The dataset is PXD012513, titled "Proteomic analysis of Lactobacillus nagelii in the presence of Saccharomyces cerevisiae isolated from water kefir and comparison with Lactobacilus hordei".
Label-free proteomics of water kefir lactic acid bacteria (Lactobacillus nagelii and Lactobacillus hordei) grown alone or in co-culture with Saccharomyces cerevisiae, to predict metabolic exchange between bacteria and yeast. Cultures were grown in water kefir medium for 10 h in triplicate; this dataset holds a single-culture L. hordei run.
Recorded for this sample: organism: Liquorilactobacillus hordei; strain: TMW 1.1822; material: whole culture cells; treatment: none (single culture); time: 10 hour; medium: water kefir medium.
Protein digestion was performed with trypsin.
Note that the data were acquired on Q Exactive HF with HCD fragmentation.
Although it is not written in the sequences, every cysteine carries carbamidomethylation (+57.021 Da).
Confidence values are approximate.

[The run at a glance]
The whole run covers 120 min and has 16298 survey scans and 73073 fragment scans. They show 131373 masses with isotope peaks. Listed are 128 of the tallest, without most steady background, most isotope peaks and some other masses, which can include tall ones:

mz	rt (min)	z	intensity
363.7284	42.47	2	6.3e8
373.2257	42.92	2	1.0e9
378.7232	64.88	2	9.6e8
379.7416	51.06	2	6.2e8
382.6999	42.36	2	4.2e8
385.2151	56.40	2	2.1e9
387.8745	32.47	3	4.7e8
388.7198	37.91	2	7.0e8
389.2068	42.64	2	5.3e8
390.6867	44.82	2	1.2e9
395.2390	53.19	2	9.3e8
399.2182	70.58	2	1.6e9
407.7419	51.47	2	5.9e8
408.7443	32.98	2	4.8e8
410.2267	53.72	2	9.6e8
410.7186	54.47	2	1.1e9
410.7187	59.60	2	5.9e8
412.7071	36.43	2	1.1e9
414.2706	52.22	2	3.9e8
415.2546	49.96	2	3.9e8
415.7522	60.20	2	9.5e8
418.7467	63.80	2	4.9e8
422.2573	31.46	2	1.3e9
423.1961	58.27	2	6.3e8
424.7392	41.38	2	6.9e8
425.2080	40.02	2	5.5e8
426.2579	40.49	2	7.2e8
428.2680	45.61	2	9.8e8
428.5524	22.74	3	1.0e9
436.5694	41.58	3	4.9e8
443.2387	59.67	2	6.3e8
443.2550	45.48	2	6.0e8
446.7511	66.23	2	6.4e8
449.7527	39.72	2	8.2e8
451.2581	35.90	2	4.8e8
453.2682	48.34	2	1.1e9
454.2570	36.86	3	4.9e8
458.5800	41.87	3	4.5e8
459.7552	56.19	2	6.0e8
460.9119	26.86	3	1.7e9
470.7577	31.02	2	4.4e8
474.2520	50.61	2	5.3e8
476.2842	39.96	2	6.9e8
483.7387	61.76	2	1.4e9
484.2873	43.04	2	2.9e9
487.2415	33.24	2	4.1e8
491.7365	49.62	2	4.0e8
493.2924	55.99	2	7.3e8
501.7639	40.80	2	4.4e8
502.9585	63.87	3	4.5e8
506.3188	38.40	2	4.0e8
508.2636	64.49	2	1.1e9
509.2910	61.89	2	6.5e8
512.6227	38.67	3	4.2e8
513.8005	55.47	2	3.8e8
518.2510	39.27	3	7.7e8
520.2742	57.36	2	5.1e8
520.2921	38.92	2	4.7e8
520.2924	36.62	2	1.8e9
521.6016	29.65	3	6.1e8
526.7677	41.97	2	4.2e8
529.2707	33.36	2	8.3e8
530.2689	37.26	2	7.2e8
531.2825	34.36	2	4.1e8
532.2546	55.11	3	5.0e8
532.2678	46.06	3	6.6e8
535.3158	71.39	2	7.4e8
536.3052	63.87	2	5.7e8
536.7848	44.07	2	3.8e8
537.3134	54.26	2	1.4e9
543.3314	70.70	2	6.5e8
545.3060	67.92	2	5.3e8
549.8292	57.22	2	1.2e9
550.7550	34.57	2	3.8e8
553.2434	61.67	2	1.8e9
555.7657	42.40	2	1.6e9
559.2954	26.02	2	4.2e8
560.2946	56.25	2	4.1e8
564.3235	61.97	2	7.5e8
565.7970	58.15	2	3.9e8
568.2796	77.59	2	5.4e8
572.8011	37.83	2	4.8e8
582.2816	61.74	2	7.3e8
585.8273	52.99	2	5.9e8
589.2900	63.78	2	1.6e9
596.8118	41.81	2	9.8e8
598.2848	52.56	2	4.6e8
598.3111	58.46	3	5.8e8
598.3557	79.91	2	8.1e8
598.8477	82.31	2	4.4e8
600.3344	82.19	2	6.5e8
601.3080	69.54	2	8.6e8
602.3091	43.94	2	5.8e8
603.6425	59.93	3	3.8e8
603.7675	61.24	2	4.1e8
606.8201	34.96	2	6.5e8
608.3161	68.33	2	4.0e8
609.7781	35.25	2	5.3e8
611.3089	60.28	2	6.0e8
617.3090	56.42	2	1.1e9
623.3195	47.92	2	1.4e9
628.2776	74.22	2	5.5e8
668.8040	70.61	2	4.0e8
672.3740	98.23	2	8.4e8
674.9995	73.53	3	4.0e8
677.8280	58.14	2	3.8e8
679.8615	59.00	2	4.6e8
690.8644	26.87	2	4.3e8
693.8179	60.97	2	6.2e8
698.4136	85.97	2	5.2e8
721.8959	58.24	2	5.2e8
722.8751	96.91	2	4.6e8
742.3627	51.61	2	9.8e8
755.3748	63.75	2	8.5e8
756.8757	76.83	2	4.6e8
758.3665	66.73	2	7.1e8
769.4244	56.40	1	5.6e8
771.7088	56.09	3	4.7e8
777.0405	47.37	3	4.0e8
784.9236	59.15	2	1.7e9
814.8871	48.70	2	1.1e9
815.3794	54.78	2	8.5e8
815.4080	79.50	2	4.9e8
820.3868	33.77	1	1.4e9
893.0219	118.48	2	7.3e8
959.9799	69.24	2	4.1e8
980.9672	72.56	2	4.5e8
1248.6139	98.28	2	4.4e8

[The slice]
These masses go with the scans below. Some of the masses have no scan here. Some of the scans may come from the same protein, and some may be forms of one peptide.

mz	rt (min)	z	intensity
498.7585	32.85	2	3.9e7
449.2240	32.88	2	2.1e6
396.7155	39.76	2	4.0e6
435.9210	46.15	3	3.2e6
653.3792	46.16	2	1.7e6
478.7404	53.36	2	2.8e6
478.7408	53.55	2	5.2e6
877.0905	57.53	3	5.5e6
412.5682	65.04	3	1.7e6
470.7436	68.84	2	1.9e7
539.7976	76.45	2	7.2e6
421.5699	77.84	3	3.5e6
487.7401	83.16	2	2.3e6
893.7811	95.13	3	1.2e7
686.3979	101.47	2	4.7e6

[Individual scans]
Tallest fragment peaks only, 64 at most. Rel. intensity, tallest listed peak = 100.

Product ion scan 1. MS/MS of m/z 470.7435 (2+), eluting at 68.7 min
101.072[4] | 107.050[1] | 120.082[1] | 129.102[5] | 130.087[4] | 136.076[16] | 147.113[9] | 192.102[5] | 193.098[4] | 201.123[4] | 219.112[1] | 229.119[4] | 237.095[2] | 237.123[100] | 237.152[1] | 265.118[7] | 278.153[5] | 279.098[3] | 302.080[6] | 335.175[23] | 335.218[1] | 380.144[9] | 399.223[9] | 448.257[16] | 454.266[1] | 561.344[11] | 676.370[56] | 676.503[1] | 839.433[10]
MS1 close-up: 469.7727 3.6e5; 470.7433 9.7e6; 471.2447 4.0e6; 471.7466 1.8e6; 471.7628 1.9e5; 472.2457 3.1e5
Match: TYDIIGMK (almost certain)
Fragment assignments: y1-18 129.102, y1-17 130.087, imm(Y) 136.076, y1 147.113, internal DI-28 201.123, internal DI 229.119, a2 237.123, b2 265.118, y2 278.153, internal YD 279.098, y3 335.175, b3 380.144, internal DIIG 399.223, y4 448.257, y5 561.344, y6 676.370, y7 839.433

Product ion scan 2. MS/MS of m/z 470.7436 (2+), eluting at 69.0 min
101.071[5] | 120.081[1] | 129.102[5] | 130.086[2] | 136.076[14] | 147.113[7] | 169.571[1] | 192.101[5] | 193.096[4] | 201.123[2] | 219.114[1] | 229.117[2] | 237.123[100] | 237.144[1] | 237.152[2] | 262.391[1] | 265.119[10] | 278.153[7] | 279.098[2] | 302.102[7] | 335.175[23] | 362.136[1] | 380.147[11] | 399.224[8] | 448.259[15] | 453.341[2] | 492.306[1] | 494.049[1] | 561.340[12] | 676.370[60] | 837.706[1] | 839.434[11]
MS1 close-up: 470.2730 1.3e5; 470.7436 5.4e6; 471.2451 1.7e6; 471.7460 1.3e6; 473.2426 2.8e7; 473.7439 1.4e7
Same precursor as scan 1 and at about the same time. Shared peaks include scan 1's b3, y1, y2, y3, y4, y5, y6 and y7.
Match: TYDIIGMK (almost certain)
Fragment assignments: y1-18 129.102, y1-17 130.086, imm(Y) 136.076, y1 147.113, internal DI-28 201.123, internal DI 229.117, a2 237.123, b2 265.119, y2 278.153, internal YD 279.098, y3 335.175, b3-18 362.136, b3 380.147, internal DIIG 399.224, y4 448.259, y5 561.340, y6 676.370, y7 839.434

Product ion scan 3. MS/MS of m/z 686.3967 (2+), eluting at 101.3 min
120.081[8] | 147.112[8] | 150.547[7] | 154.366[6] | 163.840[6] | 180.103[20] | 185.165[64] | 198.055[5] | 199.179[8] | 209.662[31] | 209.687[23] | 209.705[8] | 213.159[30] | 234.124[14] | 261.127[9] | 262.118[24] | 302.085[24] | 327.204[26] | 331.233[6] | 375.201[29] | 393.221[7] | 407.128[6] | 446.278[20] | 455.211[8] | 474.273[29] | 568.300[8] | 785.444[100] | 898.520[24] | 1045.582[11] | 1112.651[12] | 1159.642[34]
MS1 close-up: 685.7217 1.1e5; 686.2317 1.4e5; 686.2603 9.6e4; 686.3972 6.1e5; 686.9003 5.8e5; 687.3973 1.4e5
Match: LVNFLPEVEIAK (almost certain)
Fragment assignments: imm(F) 120.081, y1 147.112, a2 185.165, b2 213.159, internal NF-28 234.124, internal NF 262.118, b3 327.204, y3 331.233, internal NFL 375.201, y7^2 393.221, a4 446.278, internal PEVE 455.211, b4 474.273, internal PEVEI 568.300, y7 785.444, y8 898.520, y9 1045.582, y10 1159.642

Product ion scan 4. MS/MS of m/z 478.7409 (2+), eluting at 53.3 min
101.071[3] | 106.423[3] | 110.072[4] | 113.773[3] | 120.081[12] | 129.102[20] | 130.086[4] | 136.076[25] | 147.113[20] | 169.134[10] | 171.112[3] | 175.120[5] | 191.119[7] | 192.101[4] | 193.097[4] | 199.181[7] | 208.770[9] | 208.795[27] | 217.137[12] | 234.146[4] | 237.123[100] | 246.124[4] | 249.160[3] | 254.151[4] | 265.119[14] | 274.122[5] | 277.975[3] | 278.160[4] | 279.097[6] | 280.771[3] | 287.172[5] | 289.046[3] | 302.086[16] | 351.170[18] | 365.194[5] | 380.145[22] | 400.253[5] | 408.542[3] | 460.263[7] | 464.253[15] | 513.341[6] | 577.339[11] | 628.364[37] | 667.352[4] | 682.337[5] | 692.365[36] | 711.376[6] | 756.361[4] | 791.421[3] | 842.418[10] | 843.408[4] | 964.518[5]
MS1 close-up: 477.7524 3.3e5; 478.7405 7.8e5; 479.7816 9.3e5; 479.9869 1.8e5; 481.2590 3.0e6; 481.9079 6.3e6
Relative to scan 2, the neutral mass is about 15.99 Da heavier. Shared peaks include that scan's b2, b3 and y1. Moved by the same mass: scan 2's y3 to 351.170, y4 to 464.253, y5 to 577.339, y6 to 692.365.
Match: TYDIIGM[Oxidation]K (almost certain)
Fragment assignments: y1-18 129.102, y1-17 130.086, imm(Y) 136.076, y1 147.113, internal IG 171.112, a2 237.123, b2 265.119, internal YD 279.097, y3-64 287.172, y3 351.170, b3 380.145, y4-64 400.253, y4 464.253, y5-64 513.341, y5 577.339, y6-64 628.364, y6 692.365

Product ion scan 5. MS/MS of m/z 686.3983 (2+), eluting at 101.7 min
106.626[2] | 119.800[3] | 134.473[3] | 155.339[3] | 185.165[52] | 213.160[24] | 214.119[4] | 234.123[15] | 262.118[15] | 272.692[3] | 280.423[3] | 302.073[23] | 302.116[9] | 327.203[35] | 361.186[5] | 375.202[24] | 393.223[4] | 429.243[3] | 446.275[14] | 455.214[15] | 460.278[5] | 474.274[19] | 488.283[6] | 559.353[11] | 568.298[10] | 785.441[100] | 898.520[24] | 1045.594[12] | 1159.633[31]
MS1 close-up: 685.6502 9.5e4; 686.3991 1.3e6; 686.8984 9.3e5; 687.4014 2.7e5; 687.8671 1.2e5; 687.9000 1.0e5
The same precursor as scan 3 and at about the same time. The peaks in common include scan 3's b2, b3, b4, y7, y7^2, y8, y9 and y10.
Match: LVNFLPEVEIAK (almost certain)
Fragment assignments: a2 185.165, b2 213.160, internal VN 214.119, internal NF-28 234.123, internal NF 262.118, b3 327.203, internal VNF 361.186, internal NFL 375.202, y7^2 393.223, a4 446.275, internal PEVE 455.214, y4 460.278, b4 474.274, y5 559.353, internal PEVEI 568.298, y7 785.441, y8 898.520, y9 1045.594, y10 1159.633

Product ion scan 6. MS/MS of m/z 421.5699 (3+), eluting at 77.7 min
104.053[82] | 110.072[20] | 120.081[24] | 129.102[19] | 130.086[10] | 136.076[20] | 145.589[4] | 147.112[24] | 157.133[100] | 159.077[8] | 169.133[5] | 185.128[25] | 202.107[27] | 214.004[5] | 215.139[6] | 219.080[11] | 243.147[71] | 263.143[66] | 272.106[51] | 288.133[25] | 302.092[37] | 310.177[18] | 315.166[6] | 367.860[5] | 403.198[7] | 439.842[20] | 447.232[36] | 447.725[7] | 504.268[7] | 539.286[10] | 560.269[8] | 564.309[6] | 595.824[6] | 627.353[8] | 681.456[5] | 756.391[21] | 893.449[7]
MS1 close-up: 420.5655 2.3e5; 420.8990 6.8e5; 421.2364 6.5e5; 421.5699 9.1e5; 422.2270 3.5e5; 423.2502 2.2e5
Match: ALALHELGFYK as its M+1 isotope (almost certain)
Fragment assignments: imm(H) 110.072, imm(F) 120.081, y1-18 129.102, y1-17 130.086, imm(Y) 136.076, y1 147.112, a2 157.133, b2 185.128, y2 310.177, y7^2 447.232, y9^2 539.286, y10^2 595.824, y5 627.353, y6 756.391, y7 893.449

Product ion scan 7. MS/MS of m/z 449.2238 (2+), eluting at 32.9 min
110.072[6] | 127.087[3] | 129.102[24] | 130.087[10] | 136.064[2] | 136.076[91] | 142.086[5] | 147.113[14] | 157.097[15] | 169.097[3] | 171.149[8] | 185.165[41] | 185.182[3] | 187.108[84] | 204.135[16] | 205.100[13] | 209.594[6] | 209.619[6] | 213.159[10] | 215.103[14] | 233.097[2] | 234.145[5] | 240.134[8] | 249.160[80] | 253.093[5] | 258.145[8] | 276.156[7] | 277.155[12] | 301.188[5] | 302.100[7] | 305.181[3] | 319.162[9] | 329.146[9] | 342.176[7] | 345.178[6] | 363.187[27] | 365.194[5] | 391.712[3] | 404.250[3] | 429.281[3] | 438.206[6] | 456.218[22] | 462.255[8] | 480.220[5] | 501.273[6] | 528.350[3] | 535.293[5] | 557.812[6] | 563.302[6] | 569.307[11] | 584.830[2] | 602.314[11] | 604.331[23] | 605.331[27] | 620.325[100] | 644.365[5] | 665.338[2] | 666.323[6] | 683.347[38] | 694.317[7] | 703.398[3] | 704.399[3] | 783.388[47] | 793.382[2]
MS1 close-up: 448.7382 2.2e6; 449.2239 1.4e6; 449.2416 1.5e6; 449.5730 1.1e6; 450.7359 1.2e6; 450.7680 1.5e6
Match: DVNLHDGK (almost certain)
Fragment assignments: imm(H) 110.072, y1-18 129.102, y1-17 130.087, y1 147.113, a2 187.108, y2 204.135, b2 215.103, y3 319.162, b3 329.146, y6^2 342.176, internal NLH 365.194, y7^2 391.712, y4-18 438.206, y4 456.218, internal NLHD 480.220, y5 569.307, y6-18 665.338, y6-17 666.323, y6 683.347, b6 694.317

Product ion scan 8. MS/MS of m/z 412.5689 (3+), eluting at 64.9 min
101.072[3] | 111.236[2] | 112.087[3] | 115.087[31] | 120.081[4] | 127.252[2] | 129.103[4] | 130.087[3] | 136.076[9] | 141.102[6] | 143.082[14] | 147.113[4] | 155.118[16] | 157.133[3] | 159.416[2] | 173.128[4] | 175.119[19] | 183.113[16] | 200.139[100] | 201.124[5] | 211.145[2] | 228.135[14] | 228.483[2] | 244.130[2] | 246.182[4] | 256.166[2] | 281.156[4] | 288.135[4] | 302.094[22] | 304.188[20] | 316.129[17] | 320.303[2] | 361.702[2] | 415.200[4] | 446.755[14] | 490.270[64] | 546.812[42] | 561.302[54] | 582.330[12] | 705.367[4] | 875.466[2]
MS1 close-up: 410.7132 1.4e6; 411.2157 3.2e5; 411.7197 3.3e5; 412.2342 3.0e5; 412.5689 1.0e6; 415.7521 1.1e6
Match: AALSGLDYIRR as its M+1 isotope (almost certain)
Fragment assignments: imm(R-17) 112.087, a2 115.087, imm(Y) 136.076, b2 143.082, internal LS-28 173.128, y1 175.119, internal LS-18 183.113, internal LS 201.124, b3 256.166, y4^2 304.188, y5^2 361.702, y7^2 446.755, y8^2 490.270, y9^2 546.812, y10^2 582.330, y5-17 705.367

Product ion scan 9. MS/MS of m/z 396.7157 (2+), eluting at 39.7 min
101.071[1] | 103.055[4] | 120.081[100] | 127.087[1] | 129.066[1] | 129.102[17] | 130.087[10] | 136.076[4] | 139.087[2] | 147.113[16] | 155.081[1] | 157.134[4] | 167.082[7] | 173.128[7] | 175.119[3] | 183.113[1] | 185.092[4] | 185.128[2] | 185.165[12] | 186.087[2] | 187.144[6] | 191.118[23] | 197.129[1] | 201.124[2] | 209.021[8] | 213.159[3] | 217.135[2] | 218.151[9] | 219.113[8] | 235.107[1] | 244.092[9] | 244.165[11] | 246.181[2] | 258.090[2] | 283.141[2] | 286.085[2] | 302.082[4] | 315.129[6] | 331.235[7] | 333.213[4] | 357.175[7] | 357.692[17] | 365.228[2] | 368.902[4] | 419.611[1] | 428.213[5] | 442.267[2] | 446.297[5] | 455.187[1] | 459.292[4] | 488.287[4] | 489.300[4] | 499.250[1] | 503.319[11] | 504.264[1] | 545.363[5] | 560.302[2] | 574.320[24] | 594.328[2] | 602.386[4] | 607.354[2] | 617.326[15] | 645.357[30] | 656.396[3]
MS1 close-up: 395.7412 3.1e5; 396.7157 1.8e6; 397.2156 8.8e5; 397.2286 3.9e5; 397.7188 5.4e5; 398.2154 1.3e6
Match: FADQLAK (almost certain)
Fragment assignments: imm(Q) 101.071, imm(F) 120.081, y1-18 129.102, y1-17 130.087, y1 147.113, internal LA-28 157.134, internal LA 185.128, a2 191.118, y2-17 201.124, y2 218.151, b2 219.113, internal DQ 244.092, internal ADQ 315.129, y3 331.235, internal DQL 357.175, internal ADQL 428.213, y4-17 442.267, y4 459.292, y5 574.320, y6 645.357

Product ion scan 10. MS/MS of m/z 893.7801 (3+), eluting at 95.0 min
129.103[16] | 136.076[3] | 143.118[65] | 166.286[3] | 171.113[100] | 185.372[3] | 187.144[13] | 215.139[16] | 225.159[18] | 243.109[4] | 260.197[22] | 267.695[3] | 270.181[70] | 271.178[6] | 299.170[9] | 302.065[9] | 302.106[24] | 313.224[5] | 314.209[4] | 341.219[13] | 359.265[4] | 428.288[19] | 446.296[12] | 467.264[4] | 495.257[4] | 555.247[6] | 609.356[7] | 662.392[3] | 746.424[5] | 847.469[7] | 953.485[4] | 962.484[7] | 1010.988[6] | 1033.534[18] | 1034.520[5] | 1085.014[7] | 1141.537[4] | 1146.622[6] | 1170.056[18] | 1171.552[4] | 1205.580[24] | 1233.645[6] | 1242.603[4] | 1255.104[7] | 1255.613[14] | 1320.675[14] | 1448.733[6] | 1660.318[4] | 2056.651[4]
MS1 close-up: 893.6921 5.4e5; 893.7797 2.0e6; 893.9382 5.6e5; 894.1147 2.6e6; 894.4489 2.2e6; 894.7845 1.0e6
Match: AVVAGNFDEQSLQSSLADTHYSVKL (almost certain)
Fragment assignments: imm(Y) 136.076, a2 143.118, b2 171.113, y4-17^2 215.139, internal AGN 243.109, y2 260.197, b3 270.181, a4 313.224, b4 341.219, y3 359.265, y4-18 428.288, y4 446.296, b6-17 495.257, y5 609.356, y6 746.424, y7 847.469, y17^2 953.485, y8 962.484, y18^2 1010.988, y9 1033.534, y20^2 1141.537, y10 1146.622, y21^2 1170.056, y22^2 1205.580, y11 1233.645, y23^2 1255.104, y23^2+i 1255.613, y12 1320.675, y13 1448.733

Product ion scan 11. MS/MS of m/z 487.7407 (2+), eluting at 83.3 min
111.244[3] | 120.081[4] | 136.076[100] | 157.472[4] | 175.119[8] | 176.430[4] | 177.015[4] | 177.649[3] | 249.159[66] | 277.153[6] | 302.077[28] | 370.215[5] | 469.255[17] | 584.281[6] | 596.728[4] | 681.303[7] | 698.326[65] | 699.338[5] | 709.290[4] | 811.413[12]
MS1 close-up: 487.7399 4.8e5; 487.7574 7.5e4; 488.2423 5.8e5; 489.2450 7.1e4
Match: YLNDFFR (almost certain)
Fragment assignments: imm(F) 120.081, imm(Y) 136.076, y1 175.119, a2 249.159, b2 277.153, y3 469.255, y4 584.281, y5-17 681.303, y5 698.326, y6 811.413

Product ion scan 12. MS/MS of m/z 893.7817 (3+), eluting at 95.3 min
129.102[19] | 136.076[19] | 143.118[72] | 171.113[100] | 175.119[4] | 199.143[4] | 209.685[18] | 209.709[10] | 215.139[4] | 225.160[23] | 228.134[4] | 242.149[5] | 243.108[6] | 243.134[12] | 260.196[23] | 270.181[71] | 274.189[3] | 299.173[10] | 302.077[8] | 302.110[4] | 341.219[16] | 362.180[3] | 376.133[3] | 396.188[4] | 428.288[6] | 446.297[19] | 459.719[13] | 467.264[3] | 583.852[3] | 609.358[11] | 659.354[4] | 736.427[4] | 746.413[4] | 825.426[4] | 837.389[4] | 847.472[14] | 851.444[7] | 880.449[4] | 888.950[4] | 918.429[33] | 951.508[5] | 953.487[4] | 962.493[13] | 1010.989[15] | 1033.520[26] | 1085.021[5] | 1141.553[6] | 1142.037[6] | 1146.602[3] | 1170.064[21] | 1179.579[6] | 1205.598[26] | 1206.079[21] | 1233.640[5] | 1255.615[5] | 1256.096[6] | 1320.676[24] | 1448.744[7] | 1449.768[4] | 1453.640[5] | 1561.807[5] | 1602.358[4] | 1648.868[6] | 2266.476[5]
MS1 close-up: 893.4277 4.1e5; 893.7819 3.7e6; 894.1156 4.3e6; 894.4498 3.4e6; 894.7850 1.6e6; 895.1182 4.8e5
Same precursor as scan 10 and at about the same time. Recurring here: that scan's y11, y12, y13, y17^2, y18^2, y20^2, y21^2 and y22^2.
Match: AVVAGNFDEQSLQSSLADTHYSVKL (almost certain)
Fragment assignments: imm(Y) 136.076, a2 143.118, b2 171.113, internal VV 199.143, y4-17^2 215.139, internal VAG 228.134, internal LQ 242.149, internal AGN 243.108, y2 260.196, b3 270.181, b4 341.219, y4-18 428.288, y4 446.297, y5 609.358, b7 659.354, y6 746.413, y7 847.472, y16-17^2 880.449, y16^2 888.950, y17^2 953.487, y8 962.493, y18^2 1010.989, y9 1033.520, y20^2 1141.553, y10 1146.602, y21^2 1170.064, y22^2 1205.598, y11 1233.640, y12 1320.676, y13 1448.744, y14 1561.807, y15 1648.868

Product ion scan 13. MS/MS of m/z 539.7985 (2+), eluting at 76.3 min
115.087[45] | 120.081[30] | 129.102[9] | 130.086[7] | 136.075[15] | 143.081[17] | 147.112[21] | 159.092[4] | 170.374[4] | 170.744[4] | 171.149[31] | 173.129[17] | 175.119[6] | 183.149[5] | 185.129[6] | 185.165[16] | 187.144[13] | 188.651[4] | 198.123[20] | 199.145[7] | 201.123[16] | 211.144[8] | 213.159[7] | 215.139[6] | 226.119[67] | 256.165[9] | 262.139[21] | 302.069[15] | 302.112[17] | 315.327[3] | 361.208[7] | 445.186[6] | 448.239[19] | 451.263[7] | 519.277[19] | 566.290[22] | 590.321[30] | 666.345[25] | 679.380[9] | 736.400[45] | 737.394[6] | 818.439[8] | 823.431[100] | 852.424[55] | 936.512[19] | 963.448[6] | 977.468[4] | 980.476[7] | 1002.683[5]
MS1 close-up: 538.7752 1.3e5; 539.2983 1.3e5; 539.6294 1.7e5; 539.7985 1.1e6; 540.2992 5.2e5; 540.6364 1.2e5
Match: AALSGLDYIR (almost certain)
Fragment assignments: a2 115.087, imm(Y) 136.075, b2 143.081, y1 175.119, b3 256.165, y3 451.263, y4 566.290, y5 679.380, y6 736.400, y7 823.431, y8 936.512

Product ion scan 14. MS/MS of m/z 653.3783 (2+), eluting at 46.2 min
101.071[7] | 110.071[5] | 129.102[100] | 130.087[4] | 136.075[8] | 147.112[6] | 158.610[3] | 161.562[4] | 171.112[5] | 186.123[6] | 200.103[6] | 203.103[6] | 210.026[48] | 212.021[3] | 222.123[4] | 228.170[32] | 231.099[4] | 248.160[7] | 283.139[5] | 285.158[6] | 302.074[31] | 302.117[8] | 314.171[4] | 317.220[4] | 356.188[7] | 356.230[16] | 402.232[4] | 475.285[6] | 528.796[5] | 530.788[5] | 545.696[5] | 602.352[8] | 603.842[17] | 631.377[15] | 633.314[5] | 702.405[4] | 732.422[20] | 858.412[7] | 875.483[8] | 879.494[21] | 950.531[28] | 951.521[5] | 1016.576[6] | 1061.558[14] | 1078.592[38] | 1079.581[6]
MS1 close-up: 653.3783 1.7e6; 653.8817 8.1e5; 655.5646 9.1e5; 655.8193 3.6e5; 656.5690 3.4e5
Match: VKQAFTGVAGVTK (almost certain)
Fragment assignments: imm(Q) 101.071, y1-18 129.102, y1-17 130.087, y1 147.112, internal VA 171.112, internal QA 200.103, b2 228.170, y2 248.160, b3 356.230, y5 475.285, y11-18^2 530.788, y12^2 603.842, y7 631.377, y8 732.422, y9 879.494, y10 950.531, y11-17 1061.558, y11 1078.592

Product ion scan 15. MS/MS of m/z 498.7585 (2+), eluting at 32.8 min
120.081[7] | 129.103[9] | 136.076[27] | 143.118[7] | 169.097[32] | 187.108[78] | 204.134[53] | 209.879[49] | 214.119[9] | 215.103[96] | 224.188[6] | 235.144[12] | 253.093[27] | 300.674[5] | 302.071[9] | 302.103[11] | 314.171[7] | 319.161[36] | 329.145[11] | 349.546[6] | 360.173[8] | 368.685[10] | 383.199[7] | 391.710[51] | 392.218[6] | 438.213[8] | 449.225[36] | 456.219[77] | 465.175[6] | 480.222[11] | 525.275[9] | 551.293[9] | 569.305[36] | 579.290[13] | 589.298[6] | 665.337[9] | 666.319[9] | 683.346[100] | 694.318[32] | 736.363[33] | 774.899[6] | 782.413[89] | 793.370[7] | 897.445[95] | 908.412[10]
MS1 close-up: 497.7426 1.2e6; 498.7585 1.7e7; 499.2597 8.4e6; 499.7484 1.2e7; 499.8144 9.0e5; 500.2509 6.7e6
Relative to scan 7, this peptide measures about 99.07 Da heavier. The two peak together, so the shorter may have broken off the longer in the ion source. The peaks in common include scan 7's y2, y3, y4, y5, y6 and y7^2. Shifted by that mass: that scan's b2 to 314.171 (b3 here).
Match: VDVNLHDGK (almost certain)
Fragment assignments: y1-18 129.103, a2 187.108, y2 204.134, internal VN 214.119, b2 215.103, internal HD 253.093, b3 314.171, y3 319.161, internal DVN 329.145, y7-17^2 383.199, y7^2 391.710, y4-18 438.213, y8^2 449.225, y4 456.219, internal NLHD 480.222, y5-18 551.293, y5 569.305, y6-18 665.337, y6-17 666.319, y6 683.346, y7 782.413, y8 897.445

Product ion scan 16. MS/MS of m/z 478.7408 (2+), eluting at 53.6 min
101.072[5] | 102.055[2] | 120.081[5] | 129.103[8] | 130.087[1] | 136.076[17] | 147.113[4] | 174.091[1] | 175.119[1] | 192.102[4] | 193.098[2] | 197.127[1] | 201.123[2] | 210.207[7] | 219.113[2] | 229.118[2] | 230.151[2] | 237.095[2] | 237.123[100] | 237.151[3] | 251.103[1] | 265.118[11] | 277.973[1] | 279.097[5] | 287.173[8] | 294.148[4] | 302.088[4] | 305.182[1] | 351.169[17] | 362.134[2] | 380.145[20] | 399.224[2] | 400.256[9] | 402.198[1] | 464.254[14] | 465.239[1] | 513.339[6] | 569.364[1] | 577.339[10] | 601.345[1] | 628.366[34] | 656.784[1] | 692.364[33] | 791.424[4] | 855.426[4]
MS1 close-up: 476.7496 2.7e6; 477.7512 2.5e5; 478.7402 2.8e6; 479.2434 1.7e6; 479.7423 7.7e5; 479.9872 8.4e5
Same precursor as scan 4 and at about the same time. The peaks in common include scan 4's b2, b3, y1, y3, y4, y5 and y6.
Match: TYDIIGM[Oxidation]K (almost certain)
Fragment assignments: y1-18 129.103, y1-17 130.087, imm(Y) 136.076, y1 147.113, internal DI-28 201.123, internal DI 229.118, y2-64 230.151, a2 237.123, internal YD-28 251.103, b2 265.118, internal YD 279.097, y3-64 287.173, y2 294.148, y3 351.169, b3-18 362.134, b3 380.145, internal DIIG 399.224, y4-64 400.256, y4 464.254, y5-64 513.339, y5 577.339, y6-64 628.366, y6 692.364, y7 855.426

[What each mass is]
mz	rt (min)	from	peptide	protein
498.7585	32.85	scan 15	VDVNLHDGK	Carbonate dehydratase (A0A3S6QMD1)
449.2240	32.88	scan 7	DVNLHDGK	Carbonate dehydratase (A0A3S6QMD1)
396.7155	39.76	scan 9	FADQLAK	TetR family transcriptional regulator (A0A3S6QMC3)
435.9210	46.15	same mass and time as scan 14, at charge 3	VKQAFTGVAGVTK	Carbonate dehydratase (A0A3S6QMD1)
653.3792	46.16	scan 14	VKQAFTGVAGVTK	Carbonate dehydratase (A0A3S6QMD1)
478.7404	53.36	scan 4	TYDIIGM[Oxidation]K	Carbonate dehydratase (A0A3S6QMD1)
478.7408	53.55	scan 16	TYDIIGM[Oxidation]K	Carbonate dehydratase (A0A3S6QMD1)
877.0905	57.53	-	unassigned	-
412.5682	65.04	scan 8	AALSGLDYIRR as its M+1 isotope	cinA
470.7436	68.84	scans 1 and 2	TYDIIGMK	Carbonate dehydratase (A0A3S6QMD1)
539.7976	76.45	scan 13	AALSGLDYIR	cinA
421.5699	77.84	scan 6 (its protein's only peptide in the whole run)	ALALHELGFYK as its M+1 isotope	Glutamine amidotransferase (A0A3Q8CC60) (rests on one peptide)
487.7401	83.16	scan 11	YLNDFFR	TetR family transcriptional regulator (A0A3S6QMC3)
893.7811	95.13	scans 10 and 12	AVVAGNFDEQSLQSSLADTHYSVKL	Carbonate dehydratase (A0A3S6QMD1)
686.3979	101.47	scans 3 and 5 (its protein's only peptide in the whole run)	LVNFLPEVEIAK	Glutamine amidotransferase (A0A3Q8CC60) (rests on one peptide)

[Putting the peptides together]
- Scans 1, 2, 4, 7, 10, 12, 14, 15 and 16: 5 peptides of Carbonate dehydratase (BSQ49_02150, A0A3S6QMD1, Liquorilactobacillus hordei). These scans cover residues 4-11 and 19-65 of its 65 residues.
- Scans 3, 5 and 6: 2 peptides of Glutamine amidotransferase (BSQ49_05840, A0A3Q8CC60, Liquorilactobacillus hordei). These scans cover residues 164-186 of its 196 residues.
- Scans 8 and 13: 2 peptides of Putative competence-damage inducible protein (cinA, A0A3Q8CJY7, Liquorilactobacillus hordei). These scans cover residues 400-410 of its 412 residues.
- Scans 9 and 11: 2 peptides of TetR family transcriptional regulator (BSQ49_02085, A0A3S6QMC3, Liquorilactobacillus hordei). These scans cover residues 115-121 and 160-166 of its 181 residues.